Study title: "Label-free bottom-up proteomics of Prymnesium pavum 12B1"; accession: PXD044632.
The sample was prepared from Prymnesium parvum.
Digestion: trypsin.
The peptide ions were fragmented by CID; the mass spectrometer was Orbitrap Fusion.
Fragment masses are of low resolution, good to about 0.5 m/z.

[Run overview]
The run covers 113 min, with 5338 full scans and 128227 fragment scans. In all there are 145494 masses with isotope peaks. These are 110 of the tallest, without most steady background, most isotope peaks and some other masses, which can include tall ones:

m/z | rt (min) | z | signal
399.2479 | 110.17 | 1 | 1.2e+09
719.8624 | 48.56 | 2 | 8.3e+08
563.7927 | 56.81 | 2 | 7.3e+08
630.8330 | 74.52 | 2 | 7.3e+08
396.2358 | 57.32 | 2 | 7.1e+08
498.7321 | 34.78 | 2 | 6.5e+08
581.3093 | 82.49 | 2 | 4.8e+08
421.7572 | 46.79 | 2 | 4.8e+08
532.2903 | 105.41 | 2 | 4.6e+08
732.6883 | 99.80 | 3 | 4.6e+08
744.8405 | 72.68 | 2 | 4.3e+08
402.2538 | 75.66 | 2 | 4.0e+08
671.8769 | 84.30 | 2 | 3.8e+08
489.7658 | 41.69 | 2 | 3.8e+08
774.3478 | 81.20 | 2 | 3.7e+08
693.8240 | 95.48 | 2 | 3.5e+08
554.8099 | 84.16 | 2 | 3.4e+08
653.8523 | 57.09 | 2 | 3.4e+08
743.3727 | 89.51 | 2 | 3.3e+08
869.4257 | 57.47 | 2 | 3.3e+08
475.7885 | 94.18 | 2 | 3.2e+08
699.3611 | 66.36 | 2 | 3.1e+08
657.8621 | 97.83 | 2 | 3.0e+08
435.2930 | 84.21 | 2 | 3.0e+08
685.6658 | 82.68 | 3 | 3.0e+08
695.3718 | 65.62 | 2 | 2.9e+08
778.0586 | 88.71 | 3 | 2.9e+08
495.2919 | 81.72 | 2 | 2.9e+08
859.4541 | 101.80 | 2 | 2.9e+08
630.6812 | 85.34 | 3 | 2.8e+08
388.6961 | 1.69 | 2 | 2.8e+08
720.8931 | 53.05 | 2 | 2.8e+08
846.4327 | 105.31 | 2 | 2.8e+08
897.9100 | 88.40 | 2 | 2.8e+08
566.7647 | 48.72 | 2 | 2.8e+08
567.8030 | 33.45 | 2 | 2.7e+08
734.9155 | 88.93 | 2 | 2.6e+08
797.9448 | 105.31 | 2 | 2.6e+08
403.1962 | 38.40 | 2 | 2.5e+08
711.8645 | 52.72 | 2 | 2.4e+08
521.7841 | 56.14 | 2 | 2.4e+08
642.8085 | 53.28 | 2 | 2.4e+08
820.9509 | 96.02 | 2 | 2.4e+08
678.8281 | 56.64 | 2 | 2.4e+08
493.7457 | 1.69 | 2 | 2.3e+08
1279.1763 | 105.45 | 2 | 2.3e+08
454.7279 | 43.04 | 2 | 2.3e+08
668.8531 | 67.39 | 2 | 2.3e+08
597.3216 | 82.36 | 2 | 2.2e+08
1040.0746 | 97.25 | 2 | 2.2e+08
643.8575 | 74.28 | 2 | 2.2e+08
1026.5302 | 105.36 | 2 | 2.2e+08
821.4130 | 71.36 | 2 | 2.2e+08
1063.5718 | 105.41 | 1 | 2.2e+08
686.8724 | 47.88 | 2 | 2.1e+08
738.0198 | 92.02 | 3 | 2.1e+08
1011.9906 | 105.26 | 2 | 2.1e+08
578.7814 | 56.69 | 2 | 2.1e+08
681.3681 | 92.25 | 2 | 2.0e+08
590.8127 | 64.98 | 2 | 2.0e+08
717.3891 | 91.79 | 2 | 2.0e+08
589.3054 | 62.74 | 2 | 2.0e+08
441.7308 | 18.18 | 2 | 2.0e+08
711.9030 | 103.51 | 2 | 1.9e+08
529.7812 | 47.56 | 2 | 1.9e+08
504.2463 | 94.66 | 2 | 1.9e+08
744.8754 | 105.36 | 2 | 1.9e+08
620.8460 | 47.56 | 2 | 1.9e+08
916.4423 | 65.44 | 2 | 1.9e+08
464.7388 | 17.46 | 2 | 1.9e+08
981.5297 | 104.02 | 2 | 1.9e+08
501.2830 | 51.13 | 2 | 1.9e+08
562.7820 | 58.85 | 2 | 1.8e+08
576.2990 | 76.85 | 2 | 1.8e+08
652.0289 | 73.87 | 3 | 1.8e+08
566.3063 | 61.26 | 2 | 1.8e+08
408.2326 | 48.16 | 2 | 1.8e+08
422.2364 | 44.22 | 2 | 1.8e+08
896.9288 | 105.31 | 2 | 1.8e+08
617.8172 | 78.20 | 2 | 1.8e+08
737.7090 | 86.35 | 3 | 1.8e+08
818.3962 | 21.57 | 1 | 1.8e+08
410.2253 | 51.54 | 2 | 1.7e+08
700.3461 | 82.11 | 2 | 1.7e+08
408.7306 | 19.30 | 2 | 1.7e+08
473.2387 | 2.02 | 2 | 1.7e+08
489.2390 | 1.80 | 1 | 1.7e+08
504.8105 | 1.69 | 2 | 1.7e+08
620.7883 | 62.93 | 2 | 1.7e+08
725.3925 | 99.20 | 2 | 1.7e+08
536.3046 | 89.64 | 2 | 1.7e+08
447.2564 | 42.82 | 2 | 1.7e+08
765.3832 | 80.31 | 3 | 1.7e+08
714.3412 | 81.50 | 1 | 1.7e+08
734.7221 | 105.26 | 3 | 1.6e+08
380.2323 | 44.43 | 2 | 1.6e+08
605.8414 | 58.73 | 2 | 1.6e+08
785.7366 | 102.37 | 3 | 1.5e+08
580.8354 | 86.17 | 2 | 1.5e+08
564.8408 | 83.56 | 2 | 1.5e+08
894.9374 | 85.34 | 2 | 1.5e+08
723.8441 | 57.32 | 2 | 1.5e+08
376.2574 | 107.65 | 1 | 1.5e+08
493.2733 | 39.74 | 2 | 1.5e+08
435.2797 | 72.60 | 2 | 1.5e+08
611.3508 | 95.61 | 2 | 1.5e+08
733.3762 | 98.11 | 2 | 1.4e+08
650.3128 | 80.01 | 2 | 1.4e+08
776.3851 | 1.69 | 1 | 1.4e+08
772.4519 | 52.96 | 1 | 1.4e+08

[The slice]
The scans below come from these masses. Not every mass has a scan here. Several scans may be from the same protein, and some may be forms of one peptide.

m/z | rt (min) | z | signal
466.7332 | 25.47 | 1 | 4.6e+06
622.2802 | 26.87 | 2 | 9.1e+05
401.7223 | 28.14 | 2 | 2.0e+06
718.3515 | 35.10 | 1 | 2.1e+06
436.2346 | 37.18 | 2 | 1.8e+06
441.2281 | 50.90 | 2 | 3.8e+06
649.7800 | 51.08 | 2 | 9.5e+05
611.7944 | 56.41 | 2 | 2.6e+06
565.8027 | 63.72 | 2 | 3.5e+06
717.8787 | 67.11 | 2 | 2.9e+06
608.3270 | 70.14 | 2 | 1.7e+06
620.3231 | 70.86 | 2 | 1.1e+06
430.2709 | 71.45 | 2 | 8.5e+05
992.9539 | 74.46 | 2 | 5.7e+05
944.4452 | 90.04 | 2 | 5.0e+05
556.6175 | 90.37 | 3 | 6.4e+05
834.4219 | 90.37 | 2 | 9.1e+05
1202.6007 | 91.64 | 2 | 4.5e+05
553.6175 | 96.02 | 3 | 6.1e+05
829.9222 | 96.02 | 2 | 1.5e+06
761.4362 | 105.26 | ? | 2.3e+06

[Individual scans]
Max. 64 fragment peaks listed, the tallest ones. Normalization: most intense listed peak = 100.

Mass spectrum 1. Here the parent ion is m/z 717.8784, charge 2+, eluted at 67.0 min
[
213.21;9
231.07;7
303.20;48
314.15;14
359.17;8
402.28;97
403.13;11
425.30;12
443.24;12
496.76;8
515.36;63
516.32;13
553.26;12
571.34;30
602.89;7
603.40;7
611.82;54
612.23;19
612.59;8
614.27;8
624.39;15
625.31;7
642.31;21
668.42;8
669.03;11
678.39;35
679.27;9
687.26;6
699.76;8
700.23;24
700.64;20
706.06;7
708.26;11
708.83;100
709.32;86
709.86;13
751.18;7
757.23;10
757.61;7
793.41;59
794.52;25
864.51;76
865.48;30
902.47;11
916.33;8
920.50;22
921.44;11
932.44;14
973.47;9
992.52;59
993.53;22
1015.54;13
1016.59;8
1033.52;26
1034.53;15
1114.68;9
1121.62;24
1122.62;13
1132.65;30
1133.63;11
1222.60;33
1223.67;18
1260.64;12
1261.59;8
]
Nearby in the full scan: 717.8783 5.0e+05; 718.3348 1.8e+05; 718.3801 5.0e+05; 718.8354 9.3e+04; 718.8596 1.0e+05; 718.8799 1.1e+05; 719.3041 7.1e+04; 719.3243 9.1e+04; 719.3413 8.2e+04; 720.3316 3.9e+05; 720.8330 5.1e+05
Peak assignments: b2 (213.21) | y2 (303.20) | b3 (314.15) | y3 (402.28) | y3+i (403.13) | b4-H2O (425.30) | b4 (443.24) | y8²⁺ (496.76) | y4 (515.36) | y4+i (516.32) | b5-H2O (553.26) | b5 (571.34) | y10-H2O²⁺ (602.89) | y10²⁺ (611.82) | b6-H2O (624.39) | b6 (642.31) | y11²⁺ (668.42) | y5 (678.39) | y5+i (679.27) | precursor-H2O²⁺ (708.83) | y6 (793.41) | y6+i (794.52) | y7 (864.51) | y7+i (865.48) | b8-H2O (902.47) | b8 (920.50) | b8+i (921.44) | y8 (992.52) | y8+i (993.53) | b9-H2O (1015.54) | b9-H2O+i (1016.59) | b9 (1033.52) | b9+i (1034.53) | b10-H2O (1114.68) | y9 (1121.62) | y9+i (1122.62) | b10 (1132.65) | b10+i (1133.63) | y10 (1222.60) | y10+i (1223.67) | b11 (1260.64) | b11+i (1261.59)
Possible identities:
1) VLTEQADYIVQR (almost certain, 99%)

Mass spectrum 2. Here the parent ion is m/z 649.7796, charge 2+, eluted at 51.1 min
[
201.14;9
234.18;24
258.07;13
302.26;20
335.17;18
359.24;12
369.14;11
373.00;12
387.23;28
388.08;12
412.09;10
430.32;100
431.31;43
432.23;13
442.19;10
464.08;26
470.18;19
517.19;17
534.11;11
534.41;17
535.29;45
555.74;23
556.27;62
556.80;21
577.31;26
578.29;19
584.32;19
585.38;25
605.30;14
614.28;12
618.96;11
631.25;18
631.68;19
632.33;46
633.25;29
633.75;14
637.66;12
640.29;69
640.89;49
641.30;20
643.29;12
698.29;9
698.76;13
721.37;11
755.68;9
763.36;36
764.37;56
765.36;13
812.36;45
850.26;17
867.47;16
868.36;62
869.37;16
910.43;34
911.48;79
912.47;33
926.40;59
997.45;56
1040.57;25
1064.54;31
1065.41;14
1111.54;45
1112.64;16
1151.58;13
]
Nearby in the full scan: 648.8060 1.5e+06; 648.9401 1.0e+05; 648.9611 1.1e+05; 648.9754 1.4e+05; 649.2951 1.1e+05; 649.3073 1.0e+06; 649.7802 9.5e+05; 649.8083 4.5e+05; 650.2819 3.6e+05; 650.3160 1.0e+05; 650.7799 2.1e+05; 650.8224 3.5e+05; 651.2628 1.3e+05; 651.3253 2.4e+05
Peak assignments: b3 (302.26) | y2 (335.17) | y3 or y7²⁺ (464.08) | b5-NH3 (470.18) | y4-H2O (517.19) | y4 (535.29) | y9²⁺ (555.74) | y10²⁺ (584.32) | y5-H2O (631.25) | b6-H2O (632.33) | precursor-H2O²⁺ (640.29) | b7 (764.37) | b7+i (765.36) | y6 (812.36) | y7 (926.40) | y8 (997.45)
Possible identities:
1) MGIANYNAEC[Carbamidomethyl]R (almost certain, 99%)

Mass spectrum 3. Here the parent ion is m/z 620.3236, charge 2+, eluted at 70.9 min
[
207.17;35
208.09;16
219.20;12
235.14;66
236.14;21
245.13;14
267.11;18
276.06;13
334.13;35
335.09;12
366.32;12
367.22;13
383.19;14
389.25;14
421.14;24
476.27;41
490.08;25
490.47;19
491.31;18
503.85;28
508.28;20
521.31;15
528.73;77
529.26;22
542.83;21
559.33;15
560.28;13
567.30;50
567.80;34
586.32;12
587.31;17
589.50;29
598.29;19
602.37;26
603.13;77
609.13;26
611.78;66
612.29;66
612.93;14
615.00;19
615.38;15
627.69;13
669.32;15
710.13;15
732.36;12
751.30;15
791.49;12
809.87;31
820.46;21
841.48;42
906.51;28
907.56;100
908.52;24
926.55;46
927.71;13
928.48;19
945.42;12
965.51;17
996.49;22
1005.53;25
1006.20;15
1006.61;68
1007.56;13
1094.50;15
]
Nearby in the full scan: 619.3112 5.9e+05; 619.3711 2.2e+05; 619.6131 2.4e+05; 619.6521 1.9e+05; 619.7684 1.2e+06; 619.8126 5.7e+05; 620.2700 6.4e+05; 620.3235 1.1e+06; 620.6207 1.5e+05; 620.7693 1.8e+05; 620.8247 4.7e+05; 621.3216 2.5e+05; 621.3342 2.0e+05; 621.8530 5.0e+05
Peak assignments: a2 (207.17) | b2 (235.14) | y2 (276.06) | b3 (334.13) | y3 (389.25) | b4 (421.14) | b5 (508.28) | precursor-H2O²⁺ (611.78) | precursor-NH3²⁺ (612.29) | y6 or b7-H2O (732.36) | y8 (906.51) | y9 (1005.53)
Possible identities:
1) AYVSSLETLEK (almost certain, 99%)

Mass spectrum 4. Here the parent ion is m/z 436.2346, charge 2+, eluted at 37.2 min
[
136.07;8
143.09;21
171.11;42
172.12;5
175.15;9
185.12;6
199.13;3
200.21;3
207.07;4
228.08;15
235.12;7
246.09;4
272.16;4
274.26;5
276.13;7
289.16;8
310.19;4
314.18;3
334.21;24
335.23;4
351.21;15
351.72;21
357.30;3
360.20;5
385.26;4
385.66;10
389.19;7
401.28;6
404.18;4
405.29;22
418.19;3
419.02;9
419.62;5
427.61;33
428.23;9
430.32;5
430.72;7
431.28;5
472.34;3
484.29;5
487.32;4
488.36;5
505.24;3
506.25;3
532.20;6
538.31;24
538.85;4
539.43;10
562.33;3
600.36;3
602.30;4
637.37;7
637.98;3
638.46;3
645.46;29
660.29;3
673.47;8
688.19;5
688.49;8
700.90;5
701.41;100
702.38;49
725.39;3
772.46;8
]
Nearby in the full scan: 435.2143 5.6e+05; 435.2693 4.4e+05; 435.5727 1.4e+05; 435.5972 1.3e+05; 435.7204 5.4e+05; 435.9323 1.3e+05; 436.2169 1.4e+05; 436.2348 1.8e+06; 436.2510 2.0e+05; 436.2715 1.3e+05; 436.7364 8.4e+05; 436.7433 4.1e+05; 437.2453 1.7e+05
Peak assignments: imm Y (136.07) | a2 (143.09) | b2 (171.11) | y1 (175.15) | y2 (276.13) | b3 (334.21) | y5²⁺ (351.21) | a4 (405.29) | precursor-H2O²⁺ (427.61) | y4 (538.31) | y5 (701.41) | y5+i (702.38) | y6 (772.46)
Possible identities:
1) VAYVYTR (about even, 60%)

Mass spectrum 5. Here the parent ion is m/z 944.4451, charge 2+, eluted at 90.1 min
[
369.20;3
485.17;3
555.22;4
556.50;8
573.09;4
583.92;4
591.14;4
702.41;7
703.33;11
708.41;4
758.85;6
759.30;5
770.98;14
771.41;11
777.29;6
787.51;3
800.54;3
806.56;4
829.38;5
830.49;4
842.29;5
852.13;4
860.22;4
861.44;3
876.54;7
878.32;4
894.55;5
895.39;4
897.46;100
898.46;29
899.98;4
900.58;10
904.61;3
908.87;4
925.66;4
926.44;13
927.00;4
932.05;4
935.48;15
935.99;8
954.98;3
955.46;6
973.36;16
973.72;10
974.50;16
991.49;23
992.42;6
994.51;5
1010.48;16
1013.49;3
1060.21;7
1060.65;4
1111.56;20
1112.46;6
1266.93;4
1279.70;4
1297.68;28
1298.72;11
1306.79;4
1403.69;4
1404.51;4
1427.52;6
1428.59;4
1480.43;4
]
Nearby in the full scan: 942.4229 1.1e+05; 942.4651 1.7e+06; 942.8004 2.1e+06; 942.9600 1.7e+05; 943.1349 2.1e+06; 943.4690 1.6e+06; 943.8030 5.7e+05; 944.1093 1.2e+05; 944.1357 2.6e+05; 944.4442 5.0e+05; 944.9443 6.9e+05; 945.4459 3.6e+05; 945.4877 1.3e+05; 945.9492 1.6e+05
Peak assignments: y5 (485.17) | b5 (591.14) | b6-H2O (759.30) | b6 (777.29) | y8 (800.54) | y15²⁺ (829.38) | b7 (878.32) | y9 (897.46) | y9+i (898.46) | precursor-H2O²⁺ (935.48) | b8-H2O (973.36) | b8 (991.49) | b8+i (992.42) | y10 (1010.48) | y11 (1111.56) | y11+i (1112.46) | y12-H2O (1279.70) | y12 (1297.68) | y12+i (1298.72) | b12 (1403.69)
Possible identities:
1) TEQTMWTLPEDAGPGVR (almost certain, 99%)

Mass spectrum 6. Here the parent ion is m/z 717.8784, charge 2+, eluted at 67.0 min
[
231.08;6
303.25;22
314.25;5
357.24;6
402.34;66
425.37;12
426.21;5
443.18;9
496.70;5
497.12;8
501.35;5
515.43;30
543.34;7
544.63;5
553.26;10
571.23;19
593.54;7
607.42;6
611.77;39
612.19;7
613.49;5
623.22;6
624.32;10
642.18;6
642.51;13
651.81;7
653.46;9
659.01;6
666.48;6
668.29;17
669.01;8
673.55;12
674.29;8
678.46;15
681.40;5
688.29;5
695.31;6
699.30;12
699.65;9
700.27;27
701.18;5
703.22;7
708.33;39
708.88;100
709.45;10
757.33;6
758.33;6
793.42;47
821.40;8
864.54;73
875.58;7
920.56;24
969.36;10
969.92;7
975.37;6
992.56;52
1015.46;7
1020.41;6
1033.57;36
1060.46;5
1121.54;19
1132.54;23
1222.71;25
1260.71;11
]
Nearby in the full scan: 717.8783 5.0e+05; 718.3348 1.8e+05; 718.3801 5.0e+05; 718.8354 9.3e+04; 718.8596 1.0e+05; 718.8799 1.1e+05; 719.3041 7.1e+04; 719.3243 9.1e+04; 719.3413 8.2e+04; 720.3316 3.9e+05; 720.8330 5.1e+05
Same precursor as scan 1 and at about the same time. The peaks in common include scan 1's y5, y6, y7, y8, y9, y10, y10²⁺ and y11²⁺.
Peak assignments: y2 (303.25) | b3 (314.25) | y3 (402.34) | b4-H2O (425.37) | b4 (443.18) | y4 (515.43) | a5 (543.34) | b5-H2O (553.26) | b5 (571.23) | y10²⁺ (611.77) | b6-H2O (624.32) | b6 (642.51) | y11²⁺ (668.29) | y5 (678.46) | precursor-H2O²⁺ (708.88) | b7 (757.33) | y6 (793.42) | y7 (864.54) | b8 (920.56) | y8 (992.56) | b9 (1033.57) | y9 (1121.54) | b10 (1132.54) | y10 (1222.71) | b11 (1260.71)
Possible identities:
1) VLTEQADYIVQR (almost certain, 99%)

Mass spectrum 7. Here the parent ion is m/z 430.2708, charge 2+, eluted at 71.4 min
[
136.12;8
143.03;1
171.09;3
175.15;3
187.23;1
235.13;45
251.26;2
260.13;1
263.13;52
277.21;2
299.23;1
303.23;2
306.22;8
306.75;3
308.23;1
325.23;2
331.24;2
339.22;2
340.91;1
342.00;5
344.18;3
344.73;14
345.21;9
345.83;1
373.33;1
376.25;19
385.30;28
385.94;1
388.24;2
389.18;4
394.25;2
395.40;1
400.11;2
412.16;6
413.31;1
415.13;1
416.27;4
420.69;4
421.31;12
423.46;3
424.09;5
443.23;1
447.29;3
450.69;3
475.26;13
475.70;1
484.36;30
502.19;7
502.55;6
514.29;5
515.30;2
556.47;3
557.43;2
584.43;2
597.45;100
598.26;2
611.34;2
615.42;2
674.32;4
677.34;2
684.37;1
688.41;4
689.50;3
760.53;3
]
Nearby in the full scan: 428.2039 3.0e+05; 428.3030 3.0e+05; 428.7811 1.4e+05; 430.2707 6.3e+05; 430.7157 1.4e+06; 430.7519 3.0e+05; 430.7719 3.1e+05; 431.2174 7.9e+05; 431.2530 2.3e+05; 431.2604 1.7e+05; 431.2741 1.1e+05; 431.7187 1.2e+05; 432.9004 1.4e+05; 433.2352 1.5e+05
Peak assignments: imm Y (136.12) | y1 (175.15) | a2 (235.13) | b2 (263.13) | b3 (376.25) | y3 (385.30) | precursor-H2O²⁺ (421.31) | a4 (447.29) | b4 (475.26) | y4 (484.36) | y5 (597.45) | y5+i (598.26) | y6 (760.53)
Possible identities:
1) VYLVPLR (almost certain, 99%)

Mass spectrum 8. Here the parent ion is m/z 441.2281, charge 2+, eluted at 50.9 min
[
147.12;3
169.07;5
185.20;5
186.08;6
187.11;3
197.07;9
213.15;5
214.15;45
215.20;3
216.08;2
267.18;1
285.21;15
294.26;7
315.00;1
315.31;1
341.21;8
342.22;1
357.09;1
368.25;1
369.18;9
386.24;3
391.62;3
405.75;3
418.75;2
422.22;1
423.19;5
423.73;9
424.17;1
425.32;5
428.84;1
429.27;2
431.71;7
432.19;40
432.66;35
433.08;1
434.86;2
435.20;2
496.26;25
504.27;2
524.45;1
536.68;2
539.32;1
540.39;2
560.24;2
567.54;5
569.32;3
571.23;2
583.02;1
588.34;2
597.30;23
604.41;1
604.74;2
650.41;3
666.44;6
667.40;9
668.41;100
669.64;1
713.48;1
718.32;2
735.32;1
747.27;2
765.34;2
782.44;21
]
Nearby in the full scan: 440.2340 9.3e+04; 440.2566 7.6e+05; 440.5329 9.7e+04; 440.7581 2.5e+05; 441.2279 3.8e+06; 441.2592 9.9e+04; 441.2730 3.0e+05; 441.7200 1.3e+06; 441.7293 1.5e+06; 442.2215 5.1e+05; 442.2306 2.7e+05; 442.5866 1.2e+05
Peak assignments: y1 (147.12) | a2 (186.08) | b2-NH3 (197.07) | b2 (214.15) | b3 (285.21) | y2 (294.26) | b4-NH3 (369.18) | b4 (386.24) | y3 (425.32) | a5 (429.27) | precursor-H2O²⁺ (432.19) | y4 (496.26) | b6-NH3 (571.23) | y5 (597.30) | y6-H2O (650.41) | y6 (668.41) | y7-NH3 (765.34) | y7 (782.44)
Possible identities:
1) VNATAMFK (almost certain, 99%)

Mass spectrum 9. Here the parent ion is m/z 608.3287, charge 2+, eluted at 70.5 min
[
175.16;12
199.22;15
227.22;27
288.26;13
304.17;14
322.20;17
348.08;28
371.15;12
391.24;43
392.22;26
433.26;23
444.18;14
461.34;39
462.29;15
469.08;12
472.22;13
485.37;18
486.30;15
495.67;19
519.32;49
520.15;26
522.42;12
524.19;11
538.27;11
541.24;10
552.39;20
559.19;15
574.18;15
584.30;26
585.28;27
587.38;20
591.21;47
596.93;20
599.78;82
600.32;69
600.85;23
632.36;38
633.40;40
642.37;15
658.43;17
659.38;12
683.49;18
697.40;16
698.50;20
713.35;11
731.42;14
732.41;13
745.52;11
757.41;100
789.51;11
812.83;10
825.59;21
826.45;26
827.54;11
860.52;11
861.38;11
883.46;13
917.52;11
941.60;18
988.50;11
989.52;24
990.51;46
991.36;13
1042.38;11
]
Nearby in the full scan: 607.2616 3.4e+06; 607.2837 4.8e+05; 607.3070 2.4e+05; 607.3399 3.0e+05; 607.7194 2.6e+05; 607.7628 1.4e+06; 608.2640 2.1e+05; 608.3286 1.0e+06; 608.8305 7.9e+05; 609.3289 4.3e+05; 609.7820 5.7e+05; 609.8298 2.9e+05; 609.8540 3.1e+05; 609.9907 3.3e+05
Peak assignments: y1 (175.16) | a2 (199.22) | b2 (227.22) | y2 (304.17) | y3 (391.24) | b4 (485.37) | y4 (519.32) | b5 (584.30) | precursor-H2O²⁺ (599.78) | precursor-NH3²⁺ (600.32) | y5 (632.36) | b6 (697.40) | y6 (731.42) | b7 (825.59) | y7 (860.52) | y8 (989.52)
Possible identities:
1) ILEEVLQSER (almost certain, 99%)

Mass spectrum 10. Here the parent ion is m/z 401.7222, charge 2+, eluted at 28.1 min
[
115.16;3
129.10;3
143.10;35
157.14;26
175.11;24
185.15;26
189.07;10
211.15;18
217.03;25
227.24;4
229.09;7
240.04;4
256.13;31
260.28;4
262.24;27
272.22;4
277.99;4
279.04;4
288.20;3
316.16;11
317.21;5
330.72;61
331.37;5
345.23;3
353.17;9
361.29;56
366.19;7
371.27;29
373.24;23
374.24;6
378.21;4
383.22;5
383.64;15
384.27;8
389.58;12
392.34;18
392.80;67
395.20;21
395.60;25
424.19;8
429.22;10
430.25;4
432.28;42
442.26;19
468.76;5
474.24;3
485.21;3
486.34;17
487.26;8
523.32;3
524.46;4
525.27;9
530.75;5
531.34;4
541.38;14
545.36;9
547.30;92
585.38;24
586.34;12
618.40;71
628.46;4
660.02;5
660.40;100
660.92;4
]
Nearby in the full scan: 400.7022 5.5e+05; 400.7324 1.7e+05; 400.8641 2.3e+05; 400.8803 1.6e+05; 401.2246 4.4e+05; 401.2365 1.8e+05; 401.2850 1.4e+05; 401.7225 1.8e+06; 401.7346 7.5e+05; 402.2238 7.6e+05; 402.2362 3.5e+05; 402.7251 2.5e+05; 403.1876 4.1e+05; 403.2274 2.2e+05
Peak assignments: a2 (115.16) | b2 (143.10) | y1-H2O (157.14) | y1 (175.11) | b3 (256.13) | y2 (262.24) | y6²⁺ (330.72) | b4-H2O (353.17) | y3 (361.29) | y7²⁺ (366.19) | b4 (371.27) | precursor-H2O²⁺ (392.80) | b5-H2O (424.19) | y4 (432.28) | b5 (442.26) | b6-H2O (523.32) | b6 (541.38) | y5 (547.30) | b7 (628.46) | y6 (660.40)
Possible identities:
1) AALDAVSR (almost certain, 99%)

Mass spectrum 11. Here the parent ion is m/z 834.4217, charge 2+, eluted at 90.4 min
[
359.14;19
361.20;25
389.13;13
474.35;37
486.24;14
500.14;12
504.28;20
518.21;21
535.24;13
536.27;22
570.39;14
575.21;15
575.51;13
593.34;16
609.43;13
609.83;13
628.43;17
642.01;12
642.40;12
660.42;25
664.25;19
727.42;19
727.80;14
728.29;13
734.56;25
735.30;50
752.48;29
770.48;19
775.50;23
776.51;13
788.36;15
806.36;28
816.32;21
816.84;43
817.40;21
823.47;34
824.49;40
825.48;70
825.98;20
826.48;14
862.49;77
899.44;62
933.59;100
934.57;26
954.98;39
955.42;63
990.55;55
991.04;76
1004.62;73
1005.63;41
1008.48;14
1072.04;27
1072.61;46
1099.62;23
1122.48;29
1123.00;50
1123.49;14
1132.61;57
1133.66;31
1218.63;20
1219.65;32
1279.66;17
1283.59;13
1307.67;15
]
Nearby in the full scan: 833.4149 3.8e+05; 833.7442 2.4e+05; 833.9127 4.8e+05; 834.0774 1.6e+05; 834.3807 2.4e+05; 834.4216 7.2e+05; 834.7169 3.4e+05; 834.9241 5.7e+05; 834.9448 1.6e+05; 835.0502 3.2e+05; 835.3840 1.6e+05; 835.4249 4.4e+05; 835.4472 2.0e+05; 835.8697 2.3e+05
Peak assignments: y3 (361.20) | b4 (389.13) | y4 (474.35) | b5-H2O (518.21) | b5 (536.27) | y6-H2O (642.40) | y6 (660.42) | b6 (664.25) | y14²⁺ (734.56) | b7 (735.30) | y7 (775.50) | y7+i (776.51) | b8-H2O (788.36) | b8 (806.36) | precursor-H2O²⁺ (825.48) | y8 (862.49) | y9 (933.59) | y9+i (934.57) | y10 (1004.62) | y10+i (1005.63) | b10 (1008.48) | y11 (1132.61) | y11+i (1133.66) | y12 (1279.66) | b13 (1307.67)
Possible identities:
1) AESTFQAASDSVLTLK (almost certain, 99%)

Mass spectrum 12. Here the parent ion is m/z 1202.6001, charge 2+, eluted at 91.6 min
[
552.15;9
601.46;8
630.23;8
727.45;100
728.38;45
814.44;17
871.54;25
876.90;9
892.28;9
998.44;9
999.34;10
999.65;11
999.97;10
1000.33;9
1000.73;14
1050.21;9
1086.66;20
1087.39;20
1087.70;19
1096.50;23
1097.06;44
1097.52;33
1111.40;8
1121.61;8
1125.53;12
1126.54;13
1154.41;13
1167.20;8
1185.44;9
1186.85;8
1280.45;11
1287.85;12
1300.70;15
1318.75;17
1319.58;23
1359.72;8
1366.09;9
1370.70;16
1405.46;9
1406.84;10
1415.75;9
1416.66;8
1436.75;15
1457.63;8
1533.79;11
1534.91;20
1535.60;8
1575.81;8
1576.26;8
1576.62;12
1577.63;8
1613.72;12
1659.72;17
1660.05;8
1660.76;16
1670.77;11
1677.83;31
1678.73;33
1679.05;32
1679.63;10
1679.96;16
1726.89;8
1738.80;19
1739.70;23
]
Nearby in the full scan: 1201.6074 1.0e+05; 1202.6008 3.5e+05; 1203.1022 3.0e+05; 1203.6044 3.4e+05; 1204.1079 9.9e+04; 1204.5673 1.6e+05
Peak assignments: y7 (727.45) | y7+i (728.38) | y8 (814.44) | y9 (871.54) | y11 (999.65) | y12 (1086.66) | y22²⁺ (1096.50) | b12-H2O (1300.70) | b12 (1318.75) | y15 (1415.75) | y15+i (1416.66) | b15 (1533.79) | y16 (1575.81) | b17 (1677.83) | b17+i (1678.73) | y17 (1738.80) | y17+i (1739.70)
Possible identities:
1) VLPSGLVYC[Carbamidomethyl]ETVSGAGSPPGLESK (highly likely, 90%)

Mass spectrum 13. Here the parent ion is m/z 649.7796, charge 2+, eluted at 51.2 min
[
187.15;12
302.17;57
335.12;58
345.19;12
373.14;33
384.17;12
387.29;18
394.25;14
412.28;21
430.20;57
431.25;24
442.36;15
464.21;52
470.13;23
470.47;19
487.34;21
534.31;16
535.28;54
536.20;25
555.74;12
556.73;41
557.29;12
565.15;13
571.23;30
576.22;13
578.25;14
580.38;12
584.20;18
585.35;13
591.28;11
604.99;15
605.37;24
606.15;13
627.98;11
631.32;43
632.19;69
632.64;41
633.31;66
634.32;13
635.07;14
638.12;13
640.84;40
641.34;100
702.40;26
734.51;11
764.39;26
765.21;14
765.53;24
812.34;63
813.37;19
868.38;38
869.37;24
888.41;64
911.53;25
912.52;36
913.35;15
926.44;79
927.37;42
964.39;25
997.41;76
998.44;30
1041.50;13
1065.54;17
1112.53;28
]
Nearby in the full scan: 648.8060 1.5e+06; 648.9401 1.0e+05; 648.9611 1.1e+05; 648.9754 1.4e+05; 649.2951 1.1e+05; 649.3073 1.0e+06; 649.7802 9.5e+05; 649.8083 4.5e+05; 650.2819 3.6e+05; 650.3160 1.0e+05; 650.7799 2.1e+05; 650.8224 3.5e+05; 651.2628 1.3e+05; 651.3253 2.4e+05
The same precursor as scan 2 and at about the same time. The peaks in common include scan 2's b3, b7, y2, y4, y6, y7, y8 and y9²⁺.
Peak assignments: b3 (302.17) | y2 (335.12) | a4 (345.19) | b4 (373.14) | y3 (464.21) | b5-NH3 (470.13) | b5 (487.34) | y4 (535.28) | y4+i (536.20) | y9²⁺ (555.74) | precursor-H2O²⁺ (640.84) | b7 (764.39) | b7+i (765.21) | y6 (812.34) | y6+i (813.37) | y7 (926.44) | y7+i (927.37) | b9 (964.39) | y8 (997.41) | y8+i (998.44)
Possible identities:
1) MGIANYNAEC[Carbamidomethyl]R (almost certain, 99%)

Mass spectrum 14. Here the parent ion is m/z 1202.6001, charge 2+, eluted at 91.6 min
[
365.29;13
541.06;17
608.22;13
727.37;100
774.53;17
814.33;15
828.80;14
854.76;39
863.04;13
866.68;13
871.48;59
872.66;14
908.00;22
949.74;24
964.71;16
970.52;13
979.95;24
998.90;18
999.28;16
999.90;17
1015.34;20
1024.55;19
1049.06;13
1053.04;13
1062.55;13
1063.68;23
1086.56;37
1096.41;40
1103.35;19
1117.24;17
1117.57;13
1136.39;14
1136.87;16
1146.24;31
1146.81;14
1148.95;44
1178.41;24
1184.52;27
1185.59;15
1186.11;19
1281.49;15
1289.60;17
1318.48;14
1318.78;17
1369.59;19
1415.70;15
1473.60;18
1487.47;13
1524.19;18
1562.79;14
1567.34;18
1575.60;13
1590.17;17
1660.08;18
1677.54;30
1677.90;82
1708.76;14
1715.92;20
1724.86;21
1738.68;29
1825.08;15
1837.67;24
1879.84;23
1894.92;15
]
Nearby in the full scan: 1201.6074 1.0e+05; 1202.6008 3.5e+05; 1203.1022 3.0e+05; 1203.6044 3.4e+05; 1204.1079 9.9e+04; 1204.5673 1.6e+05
Same precursor as scan 12 and at about the same time. Recurring here: that scan's y8, y9, y11, y12, y15, y16, y17 and y22²⁺.
Peak assignments: y7 (727.37) | y8 (814.33) | y9 (871.48) | y9+i (872.66) | y11 (999.28) | y12 (1086.56) | y22²⁺ (1096.41) | b12 (1318.78) | y15 (1415.70) | a16 (1562.79) | y16 (1575.60) | b17 (1677.90) | y17 (1738.68) | y18 (1837.67)
Possible identities:
1) VLPSGLVYC[Carbamidomethyl]ETVSGAGSPPGLESK (highly likely, 90%)

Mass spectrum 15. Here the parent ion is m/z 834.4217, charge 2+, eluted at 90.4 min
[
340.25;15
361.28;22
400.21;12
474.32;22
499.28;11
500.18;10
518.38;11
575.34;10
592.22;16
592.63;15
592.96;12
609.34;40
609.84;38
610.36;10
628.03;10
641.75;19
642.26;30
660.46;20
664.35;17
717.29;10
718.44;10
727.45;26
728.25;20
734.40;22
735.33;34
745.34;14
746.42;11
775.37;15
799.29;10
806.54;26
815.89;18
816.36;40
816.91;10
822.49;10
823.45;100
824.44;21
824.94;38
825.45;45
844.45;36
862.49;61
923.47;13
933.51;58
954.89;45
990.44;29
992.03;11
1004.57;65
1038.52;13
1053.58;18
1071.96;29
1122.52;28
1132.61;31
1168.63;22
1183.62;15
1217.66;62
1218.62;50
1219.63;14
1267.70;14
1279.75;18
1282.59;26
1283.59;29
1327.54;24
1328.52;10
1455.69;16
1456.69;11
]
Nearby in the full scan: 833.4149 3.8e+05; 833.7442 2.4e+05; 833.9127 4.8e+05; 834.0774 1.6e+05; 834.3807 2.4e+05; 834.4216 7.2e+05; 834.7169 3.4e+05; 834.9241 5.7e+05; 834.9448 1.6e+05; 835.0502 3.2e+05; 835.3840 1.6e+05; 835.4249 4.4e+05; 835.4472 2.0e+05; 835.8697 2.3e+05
The same precursor as scan 11 and at about the same time. Shared peaks include that scan's y6, y7, y8, y9, y10, y11, y12 and y14²⁺.
Peak assignments: y3 (361.28) | y4 (474.32) | y6 (660.46) | b6 (664.35) | b7-H2O (717.29) | y14²⁺ (734.40) | b7 (735.33) | y7 (775.37) | precursor-H2O²⁺ (825.45) | y8 (862.49) | y9 (933.51) | b10-H2O (990.44) | y10 (1004.57) | y11 (1132.61) | y12 (1279.75)
Possible identities:
1) AESTFQAASDSVLTLK (almost certain, 99%)

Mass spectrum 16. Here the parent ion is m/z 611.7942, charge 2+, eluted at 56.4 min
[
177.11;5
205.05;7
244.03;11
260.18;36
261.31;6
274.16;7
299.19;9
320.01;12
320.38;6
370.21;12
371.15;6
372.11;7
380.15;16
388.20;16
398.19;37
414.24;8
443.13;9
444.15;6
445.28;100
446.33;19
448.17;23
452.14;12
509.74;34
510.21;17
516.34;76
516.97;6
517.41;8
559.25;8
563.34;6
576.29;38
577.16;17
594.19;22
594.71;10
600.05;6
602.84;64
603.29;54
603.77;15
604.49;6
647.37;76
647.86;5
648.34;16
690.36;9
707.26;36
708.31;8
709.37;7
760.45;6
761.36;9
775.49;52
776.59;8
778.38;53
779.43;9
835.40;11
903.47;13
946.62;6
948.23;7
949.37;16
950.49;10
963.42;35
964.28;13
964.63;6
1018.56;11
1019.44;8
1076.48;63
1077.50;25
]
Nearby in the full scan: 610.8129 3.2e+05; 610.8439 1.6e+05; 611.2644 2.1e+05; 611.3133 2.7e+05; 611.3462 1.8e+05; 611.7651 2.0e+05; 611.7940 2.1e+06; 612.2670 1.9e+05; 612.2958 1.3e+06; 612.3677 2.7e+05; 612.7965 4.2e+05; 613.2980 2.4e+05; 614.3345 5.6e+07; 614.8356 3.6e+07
Peak assignments: a2 (177.11) | b2 (205.05) | y2 (260.18) | b3 (320.01) | y3-H2O (370.21) | y3 or y7²⁺ (388.20) | y4 (445.28) | y4+i (446.33) | b4 (448.17) | y9²⁺ (509.74) | y5 (516.34) | b5-NH3 (559.25) | b5 (576.29) | b5+i (577.16) | precursor-H2O²⁺ (602.84) | y6 (647.37) | b6 (707.26) | b6+i (708.31) | b7-H2O (760.45) | b7-NH3 (761.36) | y7 (775.49) | y7+i (776.59) | b7 (778.38) | b7+i (779.43) | b8 (835.40) | y8 (903.47) | b9 (963.42) | b9+i (964.28) | y9 (1018.56) | y9+i (1019.44) | b10 (1076.48) | b10+i (1077.50)
Possible identities:
1) GFDQQMAGQIK (almost certain, 99%)

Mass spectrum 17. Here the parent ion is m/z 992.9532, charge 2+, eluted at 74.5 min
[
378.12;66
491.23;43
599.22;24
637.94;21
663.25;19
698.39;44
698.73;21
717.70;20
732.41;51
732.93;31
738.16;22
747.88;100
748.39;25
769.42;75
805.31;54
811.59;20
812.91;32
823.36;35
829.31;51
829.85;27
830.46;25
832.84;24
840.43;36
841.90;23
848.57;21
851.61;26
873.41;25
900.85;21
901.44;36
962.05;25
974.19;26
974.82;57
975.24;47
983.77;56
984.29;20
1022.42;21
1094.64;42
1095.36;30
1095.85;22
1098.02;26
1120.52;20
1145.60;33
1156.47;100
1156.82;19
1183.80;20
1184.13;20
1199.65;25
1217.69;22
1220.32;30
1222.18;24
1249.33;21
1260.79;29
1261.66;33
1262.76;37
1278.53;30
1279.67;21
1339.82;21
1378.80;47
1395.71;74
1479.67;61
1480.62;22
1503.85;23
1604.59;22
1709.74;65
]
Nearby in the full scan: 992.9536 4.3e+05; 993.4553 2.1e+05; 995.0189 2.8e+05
Peak assignments: b4 (491.23) | y12²⁺ (698.39) | y6 (732.41) | y13²⁺ (747.88) | y14²⁺ (805.31) | y7 (829.31) | precursor-H2O²⁺ (983.77) | b10 (1156.47) | y12 (1395.71) | b13 (1479.67) | b13+i (1480.62) | b15 (1709.74)
Possible identities:
1) [Acetyl]-AFDDVPDRPTPPETEEK (almost certain, 98%)

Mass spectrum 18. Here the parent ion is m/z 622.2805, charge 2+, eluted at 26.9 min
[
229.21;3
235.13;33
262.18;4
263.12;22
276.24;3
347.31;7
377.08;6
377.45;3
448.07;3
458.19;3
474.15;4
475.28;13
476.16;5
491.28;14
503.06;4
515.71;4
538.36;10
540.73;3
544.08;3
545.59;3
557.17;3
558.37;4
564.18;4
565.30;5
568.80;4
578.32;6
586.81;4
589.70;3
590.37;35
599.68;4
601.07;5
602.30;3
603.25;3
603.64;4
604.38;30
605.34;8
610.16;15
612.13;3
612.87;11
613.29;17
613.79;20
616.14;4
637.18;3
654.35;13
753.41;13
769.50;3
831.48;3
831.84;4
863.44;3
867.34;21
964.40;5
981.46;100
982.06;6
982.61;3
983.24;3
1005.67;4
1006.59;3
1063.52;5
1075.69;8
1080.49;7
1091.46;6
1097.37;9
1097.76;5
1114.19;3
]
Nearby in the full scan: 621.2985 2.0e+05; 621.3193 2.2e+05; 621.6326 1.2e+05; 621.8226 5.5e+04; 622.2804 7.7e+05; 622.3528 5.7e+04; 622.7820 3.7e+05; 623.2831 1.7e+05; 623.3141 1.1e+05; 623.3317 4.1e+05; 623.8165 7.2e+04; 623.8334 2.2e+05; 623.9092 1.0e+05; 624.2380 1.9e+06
Peak assignments: a2 (235.13) | b2 (263.12) | y2 (276.24) | y3 (347.31) | y4-NH3 (458.19) | b4-NH3 (474.15) | y4 (475.28) | y4+i (476.16) | b4 (491.28) | y9²⁺ (540.73) | y5 (590.37) | precursor-H2O²⁺ (613.29) | b5 (654.35) | y6 (753.41) | y7 (867.34) | y8-NH3 (964.40) | y8 (981.46) | y9-NH3 (1063.52) | b9 (1097.37)
Possible identities:
1) YVNNYDQAEK (almost certain, 99%)

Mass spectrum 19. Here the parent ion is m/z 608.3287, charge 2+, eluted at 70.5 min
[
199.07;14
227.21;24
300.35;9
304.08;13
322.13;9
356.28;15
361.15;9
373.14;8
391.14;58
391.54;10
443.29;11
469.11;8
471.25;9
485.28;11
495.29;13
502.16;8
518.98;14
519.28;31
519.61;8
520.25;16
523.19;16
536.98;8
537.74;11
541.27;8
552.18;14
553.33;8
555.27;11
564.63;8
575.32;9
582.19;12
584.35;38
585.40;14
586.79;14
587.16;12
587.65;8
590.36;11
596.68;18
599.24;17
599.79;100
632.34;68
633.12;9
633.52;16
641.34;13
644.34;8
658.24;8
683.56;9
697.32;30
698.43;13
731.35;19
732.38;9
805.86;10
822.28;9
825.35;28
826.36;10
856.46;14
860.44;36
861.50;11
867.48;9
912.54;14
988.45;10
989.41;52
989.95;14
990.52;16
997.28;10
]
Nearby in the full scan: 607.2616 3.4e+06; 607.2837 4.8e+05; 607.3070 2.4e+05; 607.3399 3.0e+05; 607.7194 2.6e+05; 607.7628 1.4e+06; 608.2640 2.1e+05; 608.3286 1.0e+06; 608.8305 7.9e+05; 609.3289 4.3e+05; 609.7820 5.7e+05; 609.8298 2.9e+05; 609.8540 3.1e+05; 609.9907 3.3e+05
The same precursor as scan 9 and at about the same time. Recurring here: that scan's b6, y2, y3, y4, y5, y6, y7 and y8.
Peak assignments: a2 (199.07) | b2 (227.21) | y2 (304.08) | b3 (356.28) | y3-H2O (373.14) | y3 (391.14) | b4 (485.28) | y8²⁺ (495.29) | y4 (519.28) | b5 (584.35) | b5+i (585.40) | precursor-H2O²⁺ (599.79) | y5 (632.34) | b6 (697.32) | b6+i (698.43) | y6 (731.35) | y6+i (732.38) | y7 (860.44) | y7+i (861.50) | b8 (912.54) | y8 (989.41)
Possible identities:
1) ILEEVLQSER (almost certain, 99%)

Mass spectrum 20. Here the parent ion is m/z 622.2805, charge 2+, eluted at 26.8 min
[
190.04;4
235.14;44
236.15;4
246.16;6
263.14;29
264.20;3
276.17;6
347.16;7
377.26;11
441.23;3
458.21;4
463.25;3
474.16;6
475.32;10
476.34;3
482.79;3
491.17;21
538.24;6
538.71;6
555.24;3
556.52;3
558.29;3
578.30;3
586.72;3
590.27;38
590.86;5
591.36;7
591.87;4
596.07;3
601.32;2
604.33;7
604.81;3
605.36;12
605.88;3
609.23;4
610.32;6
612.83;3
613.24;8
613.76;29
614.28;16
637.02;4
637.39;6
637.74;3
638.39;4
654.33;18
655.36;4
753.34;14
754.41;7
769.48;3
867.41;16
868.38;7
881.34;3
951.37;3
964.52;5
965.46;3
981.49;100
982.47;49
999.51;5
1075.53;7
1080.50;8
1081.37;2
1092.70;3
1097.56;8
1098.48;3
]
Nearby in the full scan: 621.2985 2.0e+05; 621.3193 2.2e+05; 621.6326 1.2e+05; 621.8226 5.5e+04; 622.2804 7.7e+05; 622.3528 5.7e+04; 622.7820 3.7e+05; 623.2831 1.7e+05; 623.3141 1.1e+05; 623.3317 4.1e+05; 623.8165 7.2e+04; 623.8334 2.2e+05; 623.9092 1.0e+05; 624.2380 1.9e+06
The same precursor as scan 18 and at about the same time. Shared peaks include that scan's b9, y2, y3, y4, y5, y6, y7 and y8.
Peak assignments: a2 (235.14) | b2 (263.14) | y2 (276.17) | y3 (347.16) | b3 (377.26) | y4-NH3 (458.21) | a4 (463.25) | b4-NH3 (474.16) | y4 (475.32) | y4+i (476.34) | b4 (491.17) | y5 (590.27) | precursor-H2O²⁺ (613.24) | b5 (654.33) | b5+i (655.36) | y6 (753.34) | y6+i (754.41) | b6 (769.48) | y7 (867.41) | y7+i (868.38) | b8-NH3 (951.37) | y8 (981.49) | y8+i (982.47) | y9 (1080.50) | y9+i (1081.37) | b9 (1097.56) | b9+i (1098.48)
Possible identities:
1) YVNNYDQAEK (almost certain, 99%)

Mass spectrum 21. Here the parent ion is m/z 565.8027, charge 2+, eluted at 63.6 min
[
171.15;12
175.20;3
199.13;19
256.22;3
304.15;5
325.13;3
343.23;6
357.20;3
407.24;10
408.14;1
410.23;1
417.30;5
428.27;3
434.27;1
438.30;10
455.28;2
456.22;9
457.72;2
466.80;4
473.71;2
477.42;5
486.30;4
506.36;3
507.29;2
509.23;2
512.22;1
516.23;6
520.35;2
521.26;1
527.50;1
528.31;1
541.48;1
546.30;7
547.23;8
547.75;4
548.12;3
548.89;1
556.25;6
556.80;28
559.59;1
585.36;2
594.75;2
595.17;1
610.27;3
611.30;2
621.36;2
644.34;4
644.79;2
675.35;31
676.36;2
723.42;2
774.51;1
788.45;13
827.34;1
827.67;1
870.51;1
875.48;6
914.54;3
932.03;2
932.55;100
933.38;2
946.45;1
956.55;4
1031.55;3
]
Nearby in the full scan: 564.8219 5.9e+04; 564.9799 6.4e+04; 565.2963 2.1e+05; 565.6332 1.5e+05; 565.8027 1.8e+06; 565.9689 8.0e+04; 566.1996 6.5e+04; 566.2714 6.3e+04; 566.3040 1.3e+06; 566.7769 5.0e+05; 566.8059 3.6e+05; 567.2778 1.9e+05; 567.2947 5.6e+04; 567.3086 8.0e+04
Peak assignments: a2 (171.15) | y1 (175.20) | b2 (199.13) | b3 (256.22) | y2 (304.15) | b4-H2O (325.13) | b4 (343.23) | y3 (417.30) | a5 (428.27) | b5-H2O or y7²⁺ (438.30) | b5 (456.22) | y8²⁺ (466.80) | y4 (546.30) | precursor-H2O²⁺ (556.80) | b6 (585.36) | y5 (675.35) | y5+i (676.36) | y6 (788.45) | y7 (875.48) | y8-H2O (914.54) | y8 (932.55) | y8+i (933.38) | b9 (956.55) | y9 (1031.55)
Possible identities:
1) VVGSIEELER (almost certain, 99%)

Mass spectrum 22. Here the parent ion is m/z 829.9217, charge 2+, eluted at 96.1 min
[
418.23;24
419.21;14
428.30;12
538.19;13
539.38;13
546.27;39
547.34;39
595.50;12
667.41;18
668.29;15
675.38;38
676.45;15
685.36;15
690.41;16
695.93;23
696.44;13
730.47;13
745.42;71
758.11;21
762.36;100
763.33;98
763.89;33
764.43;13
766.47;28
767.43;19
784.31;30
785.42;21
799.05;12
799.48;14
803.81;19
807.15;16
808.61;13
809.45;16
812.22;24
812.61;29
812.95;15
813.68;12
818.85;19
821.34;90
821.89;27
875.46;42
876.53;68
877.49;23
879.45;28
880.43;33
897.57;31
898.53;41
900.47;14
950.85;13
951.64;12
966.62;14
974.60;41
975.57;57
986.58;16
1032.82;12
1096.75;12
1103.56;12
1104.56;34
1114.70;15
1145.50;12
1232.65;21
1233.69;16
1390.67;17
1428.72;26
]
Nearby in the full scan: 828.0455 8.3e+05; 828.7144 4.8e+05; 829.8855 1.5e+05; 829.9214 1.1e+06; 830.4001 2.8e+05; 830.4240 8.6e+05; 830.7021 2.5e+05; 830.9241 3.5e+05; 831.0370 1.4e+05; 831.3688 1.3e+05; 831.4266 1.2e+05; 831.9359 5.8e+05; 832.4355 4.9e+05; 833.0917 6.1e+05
Peak assignments: y3 (418.23) | b5 (428.30) | y4 (546.27) | y5 (675.38) | y5+i (676.45) | b8 (685.36) | y6 (762.36) | b9-H2O (766.47) | b9 (784.31) | precursor-H2O²⁺ (821.34) | y7 (875.46) | b10-H2O (879.45) | b10 (897.57) | b11-H2O (966.62) | y8 (974.60) | y9 (1103.56)
Possible identities:
1) GIVGTGAEVLSEQWGR (almost certain, 99%)

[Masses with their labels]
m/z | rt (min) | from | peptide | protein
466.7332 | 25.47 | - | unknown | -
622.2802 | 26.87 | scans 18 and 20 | YVNNYDQAEK | Uncharacterized protein (A0AB34JT83)
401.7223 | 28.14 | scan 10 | AALDAVSR | isoleucine--tRNA ligase (A0AB34JWM9)
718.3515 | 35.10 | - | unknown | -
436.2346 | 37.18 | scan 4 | VAYVYTR (uncertain) | Bestrophin homolog (A0AB34K5T8), if the peptide is right
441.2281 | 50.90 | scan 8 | VNATAMFK | EF-hand domain-containing protein (A0AB34JP99)
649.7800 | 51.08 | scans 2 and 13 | MGIANYNAEC[Carbamidomethyl]R | isoleucine--tRNA ligase (A0AB34JWM9)
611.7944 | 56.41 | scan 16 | GFDQQMAGQIK | thioredoxin-disulfide reductase (NADPH) (A0AB34JJ53)
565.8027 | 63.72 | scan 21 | VVGSIEELER | isoleucine--tRNA ligase (A0AB34JWM9)
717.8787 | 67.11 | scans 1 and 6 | VLTEQADYIVQR | isoleucine--tRNA ligase (A0AB34JWM9)
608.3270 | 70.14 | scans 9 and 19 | ILEEVLQSER | Uncharacterized protein (A0AB34JT83)
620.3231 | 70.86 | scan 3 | AYVSSLETLEK | Uncharacterized protein (A0AB34JT83)
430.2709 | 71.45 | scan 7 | VYLVPLR | Uncharacterized protein (A0AB34JT83)
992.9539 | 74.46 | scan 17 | [Acetyl]-AFDDVPDRPTPPETEEK | isoleucine--tRNA ligase (A0AB34JWM9)
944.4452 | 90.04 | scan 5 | TEQTMWTLPEDAGPGVR | Uncharacterized protein (A0AB34JT83)
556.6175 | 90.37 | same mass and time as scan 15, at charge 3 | AESTFQAASDSVLTLK | EF-hand domain-containing protein (A0AB34JP99)
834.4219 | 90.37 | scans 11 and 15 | AESTFQAASDSVLTLK | EF-hand domain-containing protein (A0AB34JP99)
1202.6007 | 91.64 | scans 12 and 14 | VLPSGLVYC[Carbamidomethyl]ETVSGAGSPPGLESK | peptidylprolyl isomerase (A0AB34J3K9)
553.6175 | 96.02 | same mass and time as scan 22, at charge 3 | GIVGTGAEVLSEQWGR | Bestrophin homolog (A0AB34K5T8)
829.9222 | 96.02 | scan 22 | GIVGTGAEVLSEQWGR | Bestrophin homolog (A0AB34K5T8)
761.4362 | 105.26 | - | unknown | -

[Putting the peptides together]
- Scans 1, 2, 6, 10, 13, 17 and 21: 5 peptides of isoleucine--tRNA ligase (AB1Y20_019694, A0AB34JWM9). These scans cover residues 2-18, 112-122, 497-506, 868-875 and 1032-1043 of its 1167 residues.
- Scans 3, 5, 7, 9, 18, 19 and 20: 5 peptides of Uncharacterized protein (AB1Y20_018941, A0AB34JT83). These scans cover residues 73-89, 164-191 and 258-267 of its 634 residues.
- Scans 8, 11 and 15: 2 peptides of EF-hand domain-containing protein (AB1Y20_017404, A0AB34JP99). These scans cover residues 39-54 and 160-167 of its 227 residues.